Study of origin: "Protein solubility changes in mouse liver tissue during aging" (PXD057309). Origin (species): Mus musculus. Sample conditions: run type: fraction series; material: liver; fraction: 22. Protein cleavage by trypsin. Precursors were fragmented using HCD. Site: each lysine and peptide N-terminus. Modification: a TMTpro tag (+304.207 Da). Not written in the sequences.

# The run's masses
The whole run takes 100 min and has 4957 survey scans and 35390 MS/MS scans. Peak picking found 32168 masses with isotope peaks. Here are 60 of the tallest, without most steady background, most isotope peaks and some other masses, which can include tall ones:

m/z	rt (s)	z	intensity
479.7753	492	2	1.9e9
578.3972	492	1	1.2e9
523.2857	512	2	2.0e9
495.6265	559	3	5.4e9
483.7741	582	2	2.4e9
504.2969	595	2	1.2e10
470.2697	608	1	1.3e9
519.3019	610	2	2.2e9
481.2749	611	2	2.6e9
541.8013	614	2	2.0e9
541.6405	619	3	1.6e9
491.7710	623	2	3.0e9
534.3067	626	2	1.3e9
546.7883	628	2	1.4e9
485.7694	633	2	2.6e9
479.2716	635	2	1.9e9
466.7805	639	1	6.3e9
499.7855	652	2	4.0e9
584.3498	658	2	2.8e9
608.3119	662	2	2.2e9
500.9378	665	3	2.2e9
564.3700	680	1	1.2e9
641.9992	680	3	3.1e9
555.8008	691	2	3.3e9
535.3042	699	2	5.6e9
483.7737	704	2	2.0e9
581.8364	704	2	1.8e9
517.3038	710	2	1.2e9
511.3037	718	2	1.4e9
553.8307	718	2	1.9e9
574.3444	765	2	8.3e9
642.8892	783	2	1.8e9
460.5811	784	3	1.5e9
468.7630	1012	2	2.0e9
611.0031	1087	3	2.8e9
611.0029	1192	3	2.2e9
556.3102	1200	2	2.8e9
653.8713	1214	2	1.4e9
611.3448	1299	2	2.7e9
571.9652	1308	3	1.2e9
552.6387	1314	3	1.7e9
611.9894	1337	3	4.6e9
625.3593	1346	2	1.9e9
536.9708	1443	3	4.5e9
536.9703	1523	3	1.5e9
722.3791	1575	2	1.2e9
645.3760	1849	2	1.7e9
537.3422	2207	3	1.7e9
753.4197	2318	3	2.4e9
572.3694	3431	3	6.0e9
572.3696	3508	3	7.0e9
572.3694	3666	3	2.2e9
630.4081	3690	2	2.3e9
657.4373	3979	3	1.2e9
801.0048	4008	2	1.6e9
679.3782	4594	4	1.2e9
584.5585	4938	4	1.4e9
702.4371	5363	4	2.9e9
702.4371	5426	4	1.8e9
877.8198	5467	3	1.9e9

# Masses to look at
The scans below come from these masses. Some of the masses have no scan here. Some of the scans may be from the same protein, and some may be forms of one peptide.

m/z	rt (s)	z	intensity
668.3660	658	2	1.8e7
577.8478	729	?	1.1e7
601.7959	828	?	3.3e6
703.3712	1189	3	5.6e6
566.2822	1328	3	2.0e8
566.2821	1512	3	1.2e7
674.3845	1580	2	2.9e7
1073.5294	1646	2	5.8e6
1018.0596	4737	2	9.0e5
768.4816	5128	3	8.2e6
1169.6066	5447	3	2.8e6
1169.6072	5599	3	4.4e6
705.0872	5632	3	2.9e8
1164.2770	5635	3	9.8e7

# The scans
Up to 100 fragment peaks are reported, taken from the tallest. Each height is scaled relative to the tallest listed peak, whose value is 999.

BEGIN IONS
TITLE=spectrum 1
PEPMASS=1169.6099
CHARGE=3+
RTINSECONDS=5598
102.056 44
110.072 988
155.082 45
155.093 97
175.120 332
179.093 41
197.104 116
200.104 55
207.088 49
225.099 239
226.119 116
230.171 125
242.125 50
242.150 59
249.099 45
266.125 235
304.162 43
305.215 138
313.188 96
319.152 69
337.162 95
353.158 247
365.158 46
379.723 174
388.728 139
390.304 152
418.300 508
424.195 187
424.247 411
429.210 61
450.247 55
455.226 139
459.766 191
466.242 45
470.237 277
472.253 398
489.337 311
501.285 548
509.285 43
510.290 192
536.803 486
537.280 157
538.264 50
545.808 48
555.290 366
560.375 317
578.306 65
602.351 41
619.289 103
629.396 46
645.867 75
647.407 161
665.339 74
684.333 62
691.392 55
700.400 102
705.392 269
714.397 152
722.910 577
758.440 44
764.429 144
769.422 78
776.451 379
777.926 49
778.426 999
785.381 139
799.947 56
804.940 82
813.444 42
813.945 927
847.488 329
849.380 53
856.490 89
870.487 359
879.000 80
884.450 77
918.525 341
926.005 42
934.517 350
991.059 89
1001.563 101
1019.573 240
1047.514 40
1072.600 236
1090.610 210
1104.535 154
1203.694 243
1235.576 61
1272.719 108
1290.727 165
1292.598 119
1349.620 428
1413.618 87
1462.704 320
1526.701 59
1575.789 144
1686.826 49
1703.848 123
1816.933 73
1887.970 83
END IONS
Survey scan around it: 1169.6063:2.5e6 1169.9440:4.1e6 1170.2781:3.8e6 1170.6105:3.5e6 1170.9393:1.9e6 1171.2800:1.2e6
Fragment ions: 175.120 is y1 | 304.162 is y2 | 472.253 is y4 | 619.289 is y5 | 849.380 is y7 | 1413.618 is y13 | 1526.701 is y14 | 418.300 is b1 | 489.337 is b2 | 560.375 is b3 | 647.407 is b4 | 776.451 is b5 | 847.488 is b6 | 918.525 is b7 | 1019.573 is b8 | 1090.610 is b9 | 1203.694 is b10 | 1290.727 is b11 | 714.397 is b12++ | 778.426 is b13++ | 813.945 is b14++ | 870.487 is b15++ | 934.517 is b16++ | 991.059 is b17++ | 455.226 is y4-NH3 | 555.290 is y5-CH4SO | 684.333 is y6-CH4SO | 785.381 is y7-CH4SO | 884.450 is y8-CH4SO | 1047.514 is y9-CH4SO | 1104.535 is y10-CH4SO | 1235.576 is y11-CH4SO | 1292.598 is y12-CH4SO | 1349.620 is y13-CH4SO | 1462.704 is y14-CH4SO | 1575.789 is y15-CH4SO | 1703.848 is y16-CH4SO | 1816.933 is y17-CH4SO | 1887.970 is y18-CH4SO | 629.396 is b4-H2O | 758.440 is b5-H2O | 1001.563 is b8-H2O | 1072.600 is b9-H2O | 1272.719 is b11-H2O | 705.392 is b12-H2O++ | 769.422 is b13-H2O++ | 804.940 is b14-H2O++ | 926.005 is b16-NH3++ | 390.304 is a1 | 197.104 is int SH-CO | 200.104 is int QA | 207.088 is int SH-H2O | 225.099 is int SH | 242.150 is int IQ | 266.125 is int HQ | 313.188 is int QAI | 337.162 is int HQA | 353.158 is int SHQ | 424.195 is int SHQA | 450.247 is int HQAI | 466.242 is int ISHQ | 102.056 is imm E | 110.072 is imm H | 305.215 is cleaved tag
Call: LAASEAATAISHQAIQILGGMGYVTEM[Oxidation]PAER
ID confidence: 99%

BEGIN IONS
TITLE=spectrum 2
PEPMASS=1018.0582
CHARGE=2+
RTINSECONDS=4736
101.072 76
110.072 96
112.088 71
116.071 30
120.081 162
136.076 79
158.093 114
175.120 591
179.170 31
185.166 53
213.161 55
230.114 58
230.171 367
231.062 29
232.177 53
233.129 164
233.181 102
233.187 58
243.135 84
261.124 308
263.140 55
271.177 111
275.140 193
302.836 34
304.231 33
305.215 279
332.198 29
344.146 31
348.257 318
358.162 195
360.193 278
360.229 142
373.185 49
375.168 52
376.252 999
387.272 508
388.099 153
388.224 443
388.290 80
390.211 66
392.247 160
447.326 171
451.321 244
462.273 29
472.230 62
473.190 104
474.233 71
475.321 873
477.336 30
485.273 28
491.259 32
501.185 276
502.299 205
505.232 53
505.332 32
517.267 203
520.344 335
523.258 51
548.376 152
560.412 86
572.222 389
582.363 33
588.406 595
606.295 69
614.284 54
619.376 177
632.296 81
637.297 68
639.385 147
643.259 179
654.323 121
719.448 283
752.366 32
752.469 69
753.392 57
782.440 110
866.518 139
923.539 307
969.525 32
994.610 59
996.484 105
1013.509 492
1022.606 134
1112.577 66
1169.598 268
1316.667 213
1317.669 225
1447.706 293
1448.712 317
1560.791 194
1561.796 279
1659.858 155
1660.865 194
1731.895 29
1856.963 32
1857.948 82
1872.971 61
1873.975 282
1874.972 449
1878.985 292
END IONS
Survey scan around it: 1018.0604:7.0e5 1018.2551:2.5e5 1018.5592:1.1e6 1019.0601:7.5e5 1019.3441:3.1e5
Fragment ions: 175.120 is y1 | 390.211 is y3 | 491.259 is y4 | 654.323 is y5 | 753.392 is y6 | 1013.509 is y8 | 1112.577 is y9 | 1169.598 is y10 | 1316.667 is y11 | 1447.706 is y12 | 1560.791 is y13 | 1659.858 is y14 | 376.252 is b1 | 475.321 is b2 | 588.406 is b3 | 719.448 is b4 | 866.518 is b5 | 923.539 is b6 | 1022.606 is b7 | 158.093 is y1-NH3 | 373.185 is y3-NH3 | 474.233 is y4-NH3 | 637.297 is y5-NH3 | 996.484 is y8-NH3 | 348.257 is a1 | 447.326 is a2 | 560.412 is a3 | 994.610 is a7 | 185.166 is int VI-CO | 213.161 is int VI | 230.114 is int TQ | 233.129 is int PY-CO | 261.124 is int PY | 263.140 is int YV | 360.193 is int VPY | 523.258 is int PYVY | 752.366 is int PYVYTQ | 101.072 is imm Q | 112.088 is imm R-NH3 | 120.081 is imm F | 136.076 is imm Y | 305.215 is cleaved tag | 1317.669 is y11 isotope | 1448.712 is y12 isotope | 1561.796 is y13 isotope | 1660.865 is y14 isotope
Call: AVIMFGVPYVYTQSR
ID confidence: 99%
Probably mixed in: SLNYWSNLLGMK (2+, m/z 1017.58): 451.321 is y1 | 505.332 is b2 | 582.363 is y2 | 619.376 is b3 | 639.385 is y3 | 752.469 is y4 | 782.440 is b4

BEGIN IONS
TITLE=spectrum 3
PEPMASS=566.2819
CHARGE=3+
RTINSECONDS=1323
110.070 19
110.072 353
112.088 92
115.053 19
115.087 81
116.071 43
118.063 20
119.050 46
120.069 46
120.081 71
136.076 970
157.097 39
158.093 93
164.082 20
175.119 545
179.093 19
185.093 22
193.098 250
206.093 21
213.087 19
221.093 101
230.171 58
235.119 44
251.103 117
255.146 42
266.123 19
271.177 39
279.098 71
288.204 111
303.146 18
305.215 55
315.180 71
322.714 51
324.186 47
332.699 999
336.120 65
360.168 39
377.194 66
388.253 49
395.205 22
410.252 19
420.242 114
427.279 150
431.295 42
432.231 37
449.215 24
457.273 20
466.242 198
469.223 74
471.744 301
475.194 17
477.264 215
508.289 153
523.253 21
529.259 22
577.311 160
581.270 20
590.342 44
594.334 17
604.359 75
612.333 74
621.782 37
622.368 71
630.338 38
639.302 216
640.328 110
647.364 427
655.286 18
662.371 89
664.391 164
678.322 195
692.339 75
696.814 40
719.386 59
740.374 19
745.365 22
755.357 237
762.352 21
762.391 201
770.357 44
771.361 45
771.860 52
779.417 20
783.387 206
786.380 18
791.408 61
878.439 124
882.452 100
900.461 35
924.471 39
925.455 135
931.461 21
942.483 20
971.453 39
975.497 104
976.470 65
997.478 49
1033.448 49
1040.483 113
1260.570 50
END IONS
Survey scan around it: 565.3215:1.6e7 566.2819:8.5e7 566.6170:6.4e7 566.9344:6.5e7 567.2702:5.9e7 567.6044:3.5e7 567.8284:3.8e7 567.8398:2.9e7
Fragment ions: 175.119 is y1 | 288.204 is y2 | 664.391 is y5 | 332.699 is y5++ | 779.417 is y6 | 942.483 is y7 | 471.744 is y7++ | 529.259 is y8++ | 639.302 is y10++ | 420.242 is b1 | 477.264 is b2 | 640.328 is b3 | 755.357 is b4 | 1033.448 is b6 | 158.093 is y1-NH3 | 271.177 is y2-NH3 | 427.279 is y3-NH3 | 590.342 is y4-NH3 | 647.364 is y5-NH3 | 324.186 is y5-NH3++ | 762.391 is y6-NH3 | 924.471 is y7-H2O | 925.455 is y7-NH3 | 1040.483 is y8-NH3 | 1260.570 is y10-NH3 | 696.814 is b9-NH3++ | 612.333 is a3 | 193.098 is int GY-CO | 221.093 is int GY | 251.103 is int YD-CO | 279.098 is int YD | 336.120 is int GYD | 377.194 is int GYR | 112.088 is imm R-NH3 | 136.076 is imm Y | 305.215 is cleaved tag
Call: DGYDYDGYRLR
ID confidence: 99%

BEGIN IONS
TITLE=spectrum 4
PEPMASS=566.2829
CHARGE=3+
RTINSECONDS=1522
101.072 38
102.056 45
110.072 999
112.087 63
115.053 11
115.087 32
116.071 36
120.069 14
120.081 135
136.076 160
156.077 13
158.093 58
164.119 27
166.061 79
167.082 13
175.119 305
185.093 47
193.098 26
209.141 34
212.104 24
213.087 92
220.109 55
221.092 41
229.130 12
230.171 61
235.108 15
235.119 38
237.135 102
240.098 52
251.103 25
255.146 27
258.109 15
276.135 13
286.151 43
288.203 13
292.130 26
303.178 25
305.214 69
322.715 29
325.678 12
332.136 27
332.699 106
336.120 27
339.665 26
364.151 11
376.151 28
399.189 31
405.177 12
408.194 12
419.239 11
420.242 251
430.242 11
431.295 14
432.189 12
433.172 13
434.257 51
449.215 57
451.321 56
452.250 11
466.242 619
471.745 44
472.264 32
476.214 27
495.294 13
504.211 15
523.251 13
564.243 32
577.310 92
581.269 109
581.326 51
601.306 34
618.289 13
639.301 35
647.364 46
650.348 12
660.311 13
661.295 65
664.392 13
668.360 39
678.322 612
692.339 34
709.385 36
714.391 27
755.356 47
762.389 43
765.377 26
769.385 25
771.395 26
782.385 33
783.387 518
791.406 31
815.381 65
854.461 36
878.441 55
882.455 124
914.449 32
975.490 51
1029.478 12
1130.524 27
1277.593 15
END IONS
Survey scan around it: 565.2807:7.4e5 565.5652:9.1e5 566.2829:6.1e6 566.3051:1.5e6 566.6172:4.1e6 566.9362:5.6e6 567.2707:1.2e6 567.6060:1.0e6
The same precursor as scan 3, but 3 min later. Recurring here: scan 3's b1, b4, y1, y2, y5, y5++, y7++ and y10++.
Fragment ions: 175.119 is y1 | 288.203 is y2 | 664.392 is y5 | 332.699 is y5++ | 471.745 is y7++ | 1277.593 is y10 | 639.301 is y10++ | 420.242 is b1 | 755.356 is b4 | 158.093 is y1-NH3 | 647.364 is y5-NH3 | 762.389 is y6-NH3 | 112.087 is imm R-NH3 | 136.076 is imm Y | 305.214 is cleaved tag
Call: DGYDYDGYRLR
ID confidence: 95%

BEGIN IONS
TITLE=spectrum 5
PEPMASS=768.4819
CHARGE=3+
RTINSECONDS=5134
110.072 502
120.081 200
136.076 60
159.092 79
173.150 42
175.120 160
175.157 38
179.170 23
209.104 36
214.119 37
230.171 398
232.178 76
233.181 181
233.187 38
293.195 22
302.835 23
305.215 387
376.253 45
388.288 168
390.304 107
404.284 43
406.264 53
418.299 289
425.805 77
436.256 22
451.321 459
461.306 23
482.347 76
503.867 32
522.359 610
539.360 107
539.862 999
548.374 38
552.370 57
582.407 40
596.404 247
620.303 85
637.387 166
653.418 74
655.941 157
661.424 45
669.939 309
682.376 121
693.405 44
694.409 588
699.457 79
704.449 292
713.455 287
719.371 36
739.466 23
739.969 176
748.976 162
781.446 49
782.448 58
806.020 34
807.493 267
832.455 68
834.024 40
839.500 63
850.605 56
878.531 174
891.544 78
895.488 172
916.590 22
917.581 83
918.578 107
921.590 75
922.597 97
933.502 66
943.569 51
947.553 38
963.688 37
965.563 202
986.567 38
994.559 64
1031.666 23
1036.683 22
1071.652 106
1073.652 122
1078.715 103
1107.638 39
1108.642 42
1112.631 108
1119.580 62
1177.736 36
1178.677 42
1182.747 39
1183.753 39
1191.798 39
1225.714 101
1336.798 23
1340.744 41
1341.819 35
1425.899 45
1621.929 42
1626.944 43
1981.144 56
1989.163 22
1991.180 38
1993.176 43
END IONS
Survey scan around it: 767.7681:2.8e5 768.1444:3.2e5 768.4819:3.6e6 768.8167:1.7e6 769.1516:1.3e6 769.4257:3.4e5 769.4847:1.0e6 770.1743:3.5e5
Fragment ions: 451.321 is y1 | 522.359 is y2 | 637.387 is y3 | 694.409 is y4 | 807.493 is y5 | 878.531 is y6 | 965.563 is y7 | 1112.631 is y8 | 1225.714 is y9 | 1340.744 is y10 | 943.569 is y12++ | 418.299 is b1 | 850.605 is b2 | 425.805 is b2++ | 963.688 is b3 | 482.347 is b3++ | 1078.715 is b4 | 539.862 is b4++ | 1191.798 is b5 | 596.404 is b5++ | 669.939 is b6++ | 1425.899 is b7 | 713.455 is b7++ | 748.976 is b8++ | 834.024 is b10++ | 891.544 is b11++ | 947.553 is y7-H2O | 661.424 is b6-NH3++ | 704.449 is b7-H2O++ | 739.969 is b8-H2O++ | 390.304 is a1 | 120.081 is imm F | 305.215 is cleaved tag
Call: IKLDLFSALGDAK
ID confidence: 99%

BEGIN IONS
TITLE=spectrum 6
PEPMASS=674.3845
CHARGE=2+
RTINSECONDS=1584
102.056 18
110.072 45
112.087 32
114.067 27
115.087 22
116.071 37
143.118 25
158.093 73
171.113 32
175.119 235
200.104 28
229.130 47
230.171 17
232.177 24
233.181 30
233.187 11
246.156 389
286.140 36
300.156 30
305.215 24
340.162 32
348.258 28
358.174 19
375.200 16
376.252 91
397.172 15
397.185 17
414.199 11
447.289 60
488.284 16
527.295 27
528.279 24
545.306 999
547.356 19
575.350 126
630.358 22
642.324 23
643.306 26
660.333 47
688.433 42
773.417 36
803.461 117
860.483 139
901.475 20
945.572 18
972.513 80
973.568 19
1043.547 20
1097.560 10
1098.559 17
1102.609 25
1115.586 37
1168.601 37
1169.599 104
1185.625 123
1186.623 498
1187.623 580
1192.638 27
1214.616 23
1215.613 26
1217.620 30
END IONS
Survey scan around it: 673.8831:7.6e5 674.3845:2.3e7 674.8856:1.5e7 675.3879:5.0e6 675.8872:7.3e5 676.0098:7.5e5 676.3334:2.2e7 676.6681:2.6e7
Fragment ions: 175.119 is y1 | 246.156 is y2 | 375.200 is y3 | 488.284 is y4 | 545.306 is y5 | 660.333 is y6 | 773.417 is y7 | 901.475 is y8 | 972.513 is y9 | 376.252 is b1 | 447.289 is b2 | 575.350 is b3 | 688.433 is b4 | 803.461 is b5 | 860.483 is b6 | 973.568 is b7 | 1102.609 is b8 | 158.093 is y1-NH3 | 229.130 is y2-NH3 | 358.174 is y3-NH3 | 527.295 is y5-H2O | 528.279 is y5-NH3 | 642.324 is y6-H2O | 643.306 is y6-NH3 | 348.258 is a1 | 547.356 is a3 | 945.572 is a7 | 143.118 is int GL-CO | 171.113 is int GL | 200.104 is int AQ | 286.140 is int LDG | 300.156 is int GLE | 414.199 is int QLDG | 102.056 is imm E | 112.087 is imm R-NH3 | 305.215 is cleaved tag
Call: AAQLDGLEAR
ID confidence: 99%

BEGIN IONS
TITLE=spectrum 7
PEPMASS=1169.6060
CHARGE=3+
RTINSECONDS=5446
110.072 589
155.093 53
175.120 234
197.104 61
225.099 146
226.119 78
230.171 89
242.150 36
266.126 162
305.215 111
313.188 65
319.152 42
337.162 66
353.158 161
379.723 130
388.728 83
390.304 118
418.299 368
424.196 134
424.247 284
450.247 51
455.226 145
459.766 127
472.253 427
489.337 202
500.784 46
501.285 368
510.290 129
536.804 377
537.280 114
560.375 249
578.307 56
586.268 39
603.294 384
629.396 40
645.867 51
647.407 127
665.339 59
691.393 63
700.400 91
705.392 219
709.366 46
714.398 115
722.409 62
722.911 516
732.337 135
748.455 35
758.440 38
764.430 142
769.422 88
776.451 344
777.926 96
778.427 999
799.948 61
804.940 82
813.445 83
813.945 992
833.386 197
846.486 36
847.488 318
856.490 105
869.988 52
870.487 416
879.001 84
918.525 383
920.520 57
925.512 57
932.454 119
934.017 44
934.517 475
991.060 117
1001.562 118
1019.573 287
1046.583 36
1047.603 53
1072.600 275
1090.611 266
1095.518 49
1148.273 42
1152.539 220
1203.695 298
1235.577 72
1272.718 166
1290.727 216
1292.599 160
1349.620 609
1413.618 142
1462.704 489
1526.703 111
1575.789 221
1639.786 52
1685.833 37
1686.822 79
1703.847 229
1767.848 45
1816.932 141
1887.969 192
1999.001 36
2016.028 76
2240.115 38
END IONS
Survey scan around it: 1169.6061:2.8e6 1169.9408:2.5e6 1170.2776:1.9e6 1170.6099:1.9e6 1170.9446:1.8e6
The same precursor as scan 1, but 3 min earlier. A modification may sit on another residue here, which would move the fragments between the two sites. Recurring here: that scan's b14++, b15++, b16++, b17++, y1, y4, y13 and y14.
Fragment ions: 175.120 is y1 | 472.253 is y4 | 603.294 is y5 | 732.337 is y6 | 833.386 is y7 | 932.454 is y8 | 1095.518 is y9 | 1152.539 is y10 | 1413.618 is y13 | 1526.703 is y14 | 1639.786 is y15 | 1767.848 is y16 | 418.299 is b1 | 489.337 is b2 | 560.375 is b3 | 647.407 is b4 | 776.451 is b5 | 847.488 is b6 | 918.525 is b7 | 1019.573 is b8 | 1090.611 is b9 | 1203.695 is b10 | 1290.727 is b11 | 714.398 is b12++ | 778.427 is b13++ | 813.945 is b14++ | 870.487 is b15++ | 934.517 is b16++ | 991.060 is b17++ | 1047.603 is b18++ | 455.226 is y4-NH3 | 586.268 is y5-NH3 | 1235.577 is y11-CH4SO | 1292.599 is y12-CH4SO | 1349.620 is y13-CH4SO | 1462.704 is y14-CH4SO | 1575.789 is y15-CH4SO | 1703.847 is y16-CH4SO | 1816.932 is y17-CH4SO | 1887.969 is y18-CH4SO | 2016.028 is y19-CH4SO | 2240.115 is y21-CH4SO | 629.396 is b4-H2O | 758.440 is b5-H2O | 1001.562 is b8-H2O | 1072.600 is b9-H2O | 1272.718 is b11-H2O | 705.392 is b12-H2O++ | 769.422 is b13-H2O++ | 804.940 is b14-H2O++ | 925.512 is b16-H2O++ | 390.304 is a1 | 748.455 is a5 | 1148.273 is precursor-CH4SO+++ | 197.104 is int SH-CO | 225.099 is int SH | 242.150 is int IQ | 266.126 is int HQ | 313.188 is int QAI | 337.162 is int HQA | 353.158 is int SHQ | 424.196 is int SHQA | 450.247 is int HQAI | 110.072 is imm H | 305.215 is cleaved tag
Call: LAASEAATAISHQAIQILGGM[Oxidation]GYVTEMPAER
ID confidence: 99%

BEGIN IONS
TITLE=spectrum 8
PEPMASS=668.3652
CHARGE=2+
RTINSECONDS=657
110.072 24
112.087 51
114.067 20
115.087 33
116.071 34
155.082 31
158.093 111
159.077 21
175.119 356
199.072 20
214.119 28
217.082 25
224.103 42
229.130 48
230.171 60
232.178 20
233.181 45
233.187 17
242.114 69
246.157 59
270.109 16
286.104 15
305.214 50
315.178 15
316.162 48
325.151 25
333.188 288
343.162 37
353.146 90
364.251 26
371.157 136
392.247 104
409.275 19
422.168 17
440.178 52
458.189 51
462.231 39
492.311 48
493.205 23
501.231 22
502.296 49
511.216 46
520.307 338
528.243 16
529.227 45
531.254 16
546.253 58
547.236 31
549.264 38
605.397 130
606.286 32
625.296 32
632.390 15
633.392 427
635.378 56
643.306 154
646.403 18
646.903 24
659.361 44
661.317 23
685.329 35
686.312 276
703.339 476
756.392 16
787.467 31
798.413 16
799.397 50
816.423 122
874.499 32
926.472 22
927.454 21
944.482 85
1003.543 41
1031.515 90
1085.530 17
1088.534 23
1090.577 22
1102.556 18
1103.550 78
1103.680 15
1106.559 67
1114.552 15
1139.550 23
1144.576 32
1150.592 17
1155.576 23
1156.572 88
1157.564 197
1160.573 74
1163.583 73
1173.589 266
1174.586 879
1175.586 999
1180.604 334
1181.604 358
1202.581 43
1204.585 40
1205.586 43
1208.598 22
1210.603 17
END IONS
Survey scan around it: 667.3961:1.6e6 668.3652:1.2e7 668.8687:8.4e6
Fragment ions: 175.119 is y1 | 246.157 is y2 | 333.188 is y3 | 462.231 is y4 | 549.264 is y5 | 606.286 is y6 | 703.339 is y7 | 816.423 is y8 | 944.482 is y9 | 392.247 is b1 | 520.307 is b2 | 633.392 is b3 | 787.467 is b5 | 874.499 is b6 | 1003.543 is b7 | 1090.577 is b8 | 158.093 is y1-NH3 | 229.130 is y2-NH3 | 315.178 is y3-H2O | 316.162 is y3-NH3 | 531.254 is y5-H2O | 685.329 is y7-H2O | 686.312 is y7-NH3 | 798.413 is y8-H2O | 799.397 is y8-NH3 | 926.472 is y9-H2O | 927.454 is y9-NH3 | 502.296 is b2-H2O | 1144.576 is b9-NH3 | 364.251 is a1 | 492.311 is a2 | 605.397 is a3 | 659.361 is precursor-H2O++ | 224.103 is int PGS-H2O | 242.114 is int PGS | 371.157 is int PGSE | 458.189 is int PGSES | 529.227 is int PGSESA | 112.087 is imm R-NH3 | 305.214 is cleaved tag
Call: SQLPGSESAR
ID confidence: 99%

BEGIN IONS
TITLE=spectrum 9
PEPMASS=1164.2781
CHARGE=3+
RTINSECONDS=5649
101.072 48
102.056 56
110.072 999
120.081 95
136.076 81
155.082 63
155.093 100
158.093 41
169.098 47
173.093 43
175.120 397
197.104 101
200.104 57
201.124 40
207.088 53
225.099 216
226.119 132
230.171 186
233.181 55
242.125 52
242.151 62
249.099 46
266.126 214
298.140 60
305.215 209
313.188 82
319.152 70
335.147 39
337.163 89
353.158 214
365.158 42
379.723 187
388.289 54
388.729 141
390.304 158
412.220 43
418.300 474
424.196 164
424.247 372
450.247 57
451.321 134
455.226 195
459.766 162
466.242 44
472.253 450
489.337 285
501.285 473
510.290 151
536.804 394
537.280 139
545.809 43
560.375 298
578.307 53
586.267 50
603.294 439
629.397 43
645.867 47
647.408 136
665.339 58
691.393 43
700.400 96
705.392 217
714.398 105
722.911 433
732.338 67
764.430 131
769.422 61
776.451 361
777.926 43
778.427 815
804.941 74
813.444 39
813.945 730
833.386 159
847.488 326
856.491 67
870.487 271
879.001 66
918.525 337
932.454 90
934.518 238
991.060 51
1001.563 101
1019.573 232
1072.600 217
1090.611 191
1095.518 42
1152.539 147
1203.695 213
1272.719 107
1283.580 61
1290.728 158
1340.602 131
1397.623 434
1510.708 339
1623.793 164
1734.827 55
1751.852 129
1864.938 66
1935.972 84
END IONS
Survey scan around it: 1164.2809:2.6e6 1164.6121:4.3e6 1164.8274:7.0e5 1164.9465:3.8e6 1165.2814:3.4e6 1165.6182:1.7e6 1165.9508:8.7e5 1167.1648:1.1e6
Against scan 7, this peptide measures about 15.98 Da lighter. Shared peaks include scan 7's y1, y4, y5, y6, y7, y8, y9 and y10. Shifted by that mass: scan 7's y13 to 1397.623, y14 to 1510.708, y15 to 1623.793, y16 to 1751.852.
Fragment ions: 175.120 is y1 | 472.253 is y4 | 603.294 is y5 | 732.338 is y6 | 833.386 is y7 | 932.454 is y8 | 1095.518 is y9 | 1152.539 is y10 | 1283.580 is y11 | 1340.602 is y12 | 1397.623 is y13 | 1510.708 is y14 | 1623.793 is y15 | 1751.852 is y16 | 1864.938 is y17 | 1935.972 is y18 | 418.300 is b1 | 489.337 is b2 | 560.375 is b3 | 647.408 is b4 | 776.451 is b5 | 847.488 is b6 | 918.525 is b7 | 1019.573 is b8 | 1090.611 is b9 | 1203.695 is b10 | 1290.728 is b11 | 714.398 is b12++ | 778.427 is b13++ | 813.945 is b14++ | 870.487 is b15++ | 934.518 is b16++ | 991.060 is b17++ | 158.093 is y1-NH3 | 455.226 is y4-NH3 | 586.267 is y5-NH3 | 1734.827 is y16-NH3 | 629.397 is b4-H2O | 1001.563 is b8-H2O | 1072.600 is b9-H2O | 1272.719 is b11-H2O | 705.392 is b12-H2O++ | 769.422 is b13-H2O++ | 804.941 is b14-H2O++ | 390.304 is a1 | 155.082 is int AT-H2O | 169.098 is int PA | 173.093 is int AT | 197.104 is int SH-CO | 200.104 is int QA | 201.124 is int IS | 207.088 is int SH-H2O | 225.099 is int SH | 242.151 is int IQ | 266.126 is int HQ | 298.140 is int PAE | 313.188 is int QAI | 335.147 is int SHQ-H2O | 337.163 is int HQA | 353.158 is int SHQ | 424.196 is int SHQA | 450.247 is int HQAI | 466.242 is int ISHQ | 101.072 is imm Q | 102.056 is imm E | 110.072 is imm H | 136.076 is imm Y | 305.215 is cleaved tag
Call: LAASEAATAISHQAIQILGGMGYVTEMPAER
ID confidence: 99%

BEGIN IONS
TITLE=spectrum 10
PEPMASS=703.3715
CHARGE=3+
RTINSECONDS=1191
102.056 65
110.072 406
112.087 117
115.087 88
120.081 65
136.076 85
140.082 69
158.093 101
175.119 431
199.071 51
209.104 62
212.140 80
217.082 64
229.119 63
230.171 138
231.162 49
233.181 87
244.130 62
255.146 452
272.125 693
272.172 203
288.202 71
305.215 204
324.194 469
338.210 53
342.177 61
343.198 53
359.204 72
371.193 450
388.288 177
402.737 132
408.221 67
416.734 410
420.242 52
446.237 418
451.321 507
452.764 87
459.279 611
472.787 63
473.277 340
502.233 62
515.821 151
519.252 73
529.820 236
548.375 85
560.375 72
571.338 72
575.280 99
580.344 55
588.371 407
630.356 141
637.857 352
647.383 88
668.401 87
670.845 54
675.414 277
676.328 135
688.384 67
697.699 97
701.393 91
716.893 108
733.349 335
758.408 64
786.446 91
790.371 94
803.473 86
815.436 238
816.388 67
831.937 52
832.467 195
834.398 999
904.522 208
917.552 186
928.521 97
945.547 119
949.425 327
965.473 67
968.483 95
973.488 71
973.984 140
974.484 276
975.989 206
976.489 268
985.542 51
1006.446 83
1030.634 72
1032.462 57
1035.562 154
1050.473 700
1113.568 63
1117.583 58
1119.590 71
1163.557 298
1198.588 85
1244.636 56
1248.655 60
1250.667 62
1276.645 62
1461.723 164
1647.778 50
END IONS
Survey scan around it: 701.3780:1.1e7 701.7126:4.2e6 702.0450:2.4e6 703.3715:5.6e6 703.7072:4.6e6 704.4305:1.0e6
Fragment ions: 175.119 is y1 | 272.172 is y2 | 359.204 is y3 | 446.237 is y4 | 575.280 is y5 | 676.328 is y6 | 733.349 is y7 | 834.398 is y8 | 949.425 is y9 | 1050.473 is y10 | 1163.557 is y11 | 1276.645 is y12 | 1461.723 is y14 | 1647.778 is y16 | 231.162 is b1++ | 647.383 is b3 | 324.194 is b3++ | 832.467 is b5 | 416.734 is b5++ | 945.547 is b6 | 473.277 is b6++ | 529.820 is b7++ | 580.344 is b8++ | 637.857 is b9++ | 688.384 is b10++ | 716.893 is b11++ | 831.937 is b13++ | 158.093 is y1-NH3 | 255.146 is y2-NH3 | 342.177 is y3-NH3 | 816.388 is y8-H2O | 1032.462 is y10-H2O | 630.356 is b3-NH3 | 701.393 is b4-NH3 | 815.436 is b5-NH3 | 408.221 is b5-NH3++ | 928.521 is b6-NH3 | 571.338 is b8-H2O++ | 758.408 is b12-H2O++ | 917.552 is a6 | 697.699 is precursor-NH3+++ | 199.071 is int TD-H2O | 217.082 is int TD | 272.125 is int SSP | 102.056 is imm E | 112.087 is imm R-NH3 | 305.215 is cleaved tag
Call: RADANLLTDTGTESSPR
ID confidence: 99%

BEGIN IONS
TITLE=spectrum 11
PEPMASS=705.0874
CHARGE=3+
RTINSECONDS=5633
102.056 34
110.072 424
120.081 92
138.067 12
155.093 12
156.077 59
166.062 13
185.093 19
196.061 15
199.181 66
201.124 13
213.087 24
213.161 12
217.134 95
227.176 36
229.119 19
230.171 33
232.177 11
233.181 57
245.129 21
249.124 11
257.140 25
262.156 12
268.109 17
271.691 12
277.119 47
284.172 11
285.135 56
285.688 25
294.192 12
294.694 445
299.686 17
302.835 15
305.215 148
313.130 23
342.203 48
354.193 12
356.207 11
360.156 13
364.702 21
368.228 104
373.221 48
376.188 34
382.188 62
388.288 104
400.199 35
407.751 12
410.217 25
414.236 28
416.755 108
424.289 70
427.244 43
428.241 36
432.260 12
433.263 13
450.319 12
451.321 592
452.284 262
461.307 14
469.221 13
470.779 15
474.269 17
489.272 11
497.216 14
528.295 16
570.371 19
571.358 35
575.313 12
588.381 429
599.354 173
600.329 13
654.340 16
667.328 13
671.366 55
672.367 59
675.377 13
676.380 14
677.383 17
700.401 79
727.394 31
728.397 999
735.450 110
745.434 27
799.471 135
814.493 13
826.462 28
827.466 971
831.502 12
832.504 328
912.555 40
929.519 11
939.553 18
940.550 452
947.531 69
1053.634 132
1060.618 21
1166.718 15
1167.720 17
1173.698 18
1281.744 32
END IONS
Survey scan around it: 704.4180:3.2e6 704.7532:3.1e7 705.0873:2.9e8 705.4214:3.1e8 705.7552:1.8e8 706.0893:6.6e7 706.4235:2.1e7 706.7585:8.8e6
Fragment ions: 451.321 is y1 | 588.381 is y2 | 294.694 is y2++ | 735.450 is y3 | 368.228 is y3++ | 832.504 is y4 | 416.755 is y4++ | 947.531 is y5 | 474.269 is y5++ | 1060.618 is y6 | 1173.698 is y7 | 452.284 is b1 | 599.354 is b2 | 728.397 is b3 | 827.466 is b4 | 940.550 is b5 | 1053.634 is b6 | 1166.718 is b7 | 1281.744 is b8 | 570.371 is y2-H2O | 814.493 is y4-H2O | 929.519 is y5-H2O | 424.289 is a1 | 571.358 is a2 | 700.401 is a3 | 799.471 is a4 | 912.555 is a5 | 185.093 is int DP-CO | 199.181 is int IL-CO | 201.124 is int EV-CO | 213.087 is int DP | 213.161 is int VI | 217.134 is int PF-CO | 227.176 is int IL | 229.119 is int EV | 245.129 is int PF | 249.124 is int FE-CO | 257.140 is int FH-CO | 277.119 is int FE | 285.135 is int FH | 342.203 is int EVI | 360.156 is int DPF | 376.188 is int FEV | 382.188 is int PFH | 489.272 is int FEVI | 497.216 is int DPFH | 102.056 is imm E | 110.072 is imm H | 120.081 is imm F | 305.215 is cleaved tag | 1167.720 is b7 isotope
Call: FFEVILIDPFHK
ID confidence: 99%

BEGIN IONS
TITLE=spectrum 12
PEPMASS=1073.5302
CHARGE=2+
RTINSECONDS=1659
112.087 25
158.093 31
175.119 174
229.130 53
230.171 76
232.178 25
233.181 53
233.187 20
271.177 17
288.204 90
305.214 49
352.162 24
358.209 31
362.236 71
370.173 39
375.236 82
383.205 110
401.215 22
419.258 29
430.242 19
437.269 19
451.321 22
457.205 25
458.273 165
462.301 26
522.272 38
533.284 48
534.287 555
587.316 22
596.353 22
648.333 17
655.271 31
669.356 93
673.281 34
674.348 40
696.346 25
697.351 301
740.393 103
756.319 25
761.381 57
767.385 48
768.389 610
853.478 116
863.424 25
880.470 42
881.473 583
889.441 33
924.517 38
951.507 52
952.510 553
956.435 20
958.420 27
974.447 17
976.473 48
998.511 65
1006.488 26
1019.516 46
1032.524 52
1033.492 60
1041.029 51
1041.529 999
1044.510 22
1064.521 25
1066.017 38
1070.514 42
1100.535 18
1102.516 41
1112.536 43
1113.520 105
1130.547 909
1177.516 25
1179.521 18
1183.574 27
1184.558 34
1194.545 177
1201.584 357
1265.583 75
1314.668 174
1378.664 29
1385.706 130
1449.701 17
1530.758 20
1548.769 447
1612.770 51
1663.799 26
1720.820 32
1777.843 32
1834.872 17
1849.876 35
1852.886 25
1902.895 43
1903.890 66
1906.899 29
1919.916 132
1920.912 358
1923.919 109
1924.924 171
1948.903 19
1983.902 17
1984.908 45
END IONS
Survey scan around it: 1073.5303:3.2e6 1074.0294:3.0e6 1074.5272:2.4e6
Fragment ions: 175.119 is y1 | 288.204 is y2 | 375.236 is y3 | 522.272 is y4 | 1194.545 is y11 | 1265.583 is y12 | 1378.664 is y13 | 1449.701 is y14 | 1612.770 is y15 | 362.236 is b1 | 419.258 is b2 | 534.287 is b3 | 697.351 is b4 | 768.389 is b5 | 881.473 is b6 | 952.510 is b7 | 158.093 is y1-NH3 | 271.177 is y2-NH3 | 358.209 is y3-NH3 | 458.273 is y4-CH4SO | 587.316 is y5-CH4SO | 674.348 is y6-CH4SO | 761.381 is y7-CH4SO | 889.441 is y8-CH4SO | 976.473 is y9-CH4SO | 1033.492 is y10-CH4SO | 1130.547 is y11-CH4SO | 1177.516 is y11-NH3 | 1201.584 is y12-CH4SO | 1314.668 is y13-CH4SO | 1385.706 is y14-CH4SO | 1548.769 is y15-CH4SO | 1663.799 is y16-CH4SO | 1720.820 is y17-CH4SO | 669.356 is a4 | 740.393 is a5 | 853.478 is a6 | 924.517 is a7 | 1041.529 is precursor-CH4SO++ | 1064.521 is precursor-H2O++ | 370.173 is int PGSQ | 457.205 is int PGSQS | 112.087 is imm R-NH3 | 305.214 is cleaved tag
Call: GGDYALAPGSQSSEM[Oxidation]SLR
ID confidence: 98%

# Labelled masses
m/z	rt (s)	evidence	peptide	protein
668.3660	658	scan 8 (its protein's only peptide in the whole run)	SQLPGSESAR	Hdgfl2 (rests on one peptide)
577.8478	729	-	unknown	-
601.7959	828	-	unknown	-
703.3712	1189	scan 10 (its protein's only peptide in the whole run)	RADANLLTDTGTESSPR	Exosc5 (rests on one peptide)
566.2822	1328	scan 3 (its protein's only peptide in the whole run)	DGYDYDGYRLR	Srsf1 (rests on one peptide)
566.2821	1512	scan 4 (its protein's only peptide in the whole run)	DGYDYDGYRLR	Srsf1 (rests on one peptide)
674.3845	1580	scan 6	AAQLDGLEAR	Lamb2
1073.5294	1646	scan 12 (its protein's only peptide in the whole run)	GGDYALAPGSQSSEM[Oxidation]SLR	H2-D1 (or a close relative) (rests on one peptide)
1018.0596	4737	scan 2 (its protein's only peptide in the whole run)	AVIMFGVPYVYTQSR	Ercc2 (rests on one peptide)
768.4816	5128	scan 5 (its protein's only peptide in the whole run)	IKLDLFSALGDAK	Maco1 (rests on one peptide)
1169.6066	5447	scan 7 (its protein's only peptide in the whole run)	LAASEAATAISHQAIQILGGM[Oxidation]GYVTEMPAER	Acads (rests on one peptide)
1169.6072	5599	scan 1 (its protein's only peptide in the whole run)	LAASEAATAISHQAIQILGGMGYVTEM[Oxidation]PAER	Acads (rests on one peptide)
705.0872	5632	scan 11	FFEVILIDPFHK	Rpl15
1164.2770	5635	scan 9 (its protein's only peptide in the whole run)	LAASEAATAISHQAIQILGGMGYVTEMPAER	Acads (rests on one peptide)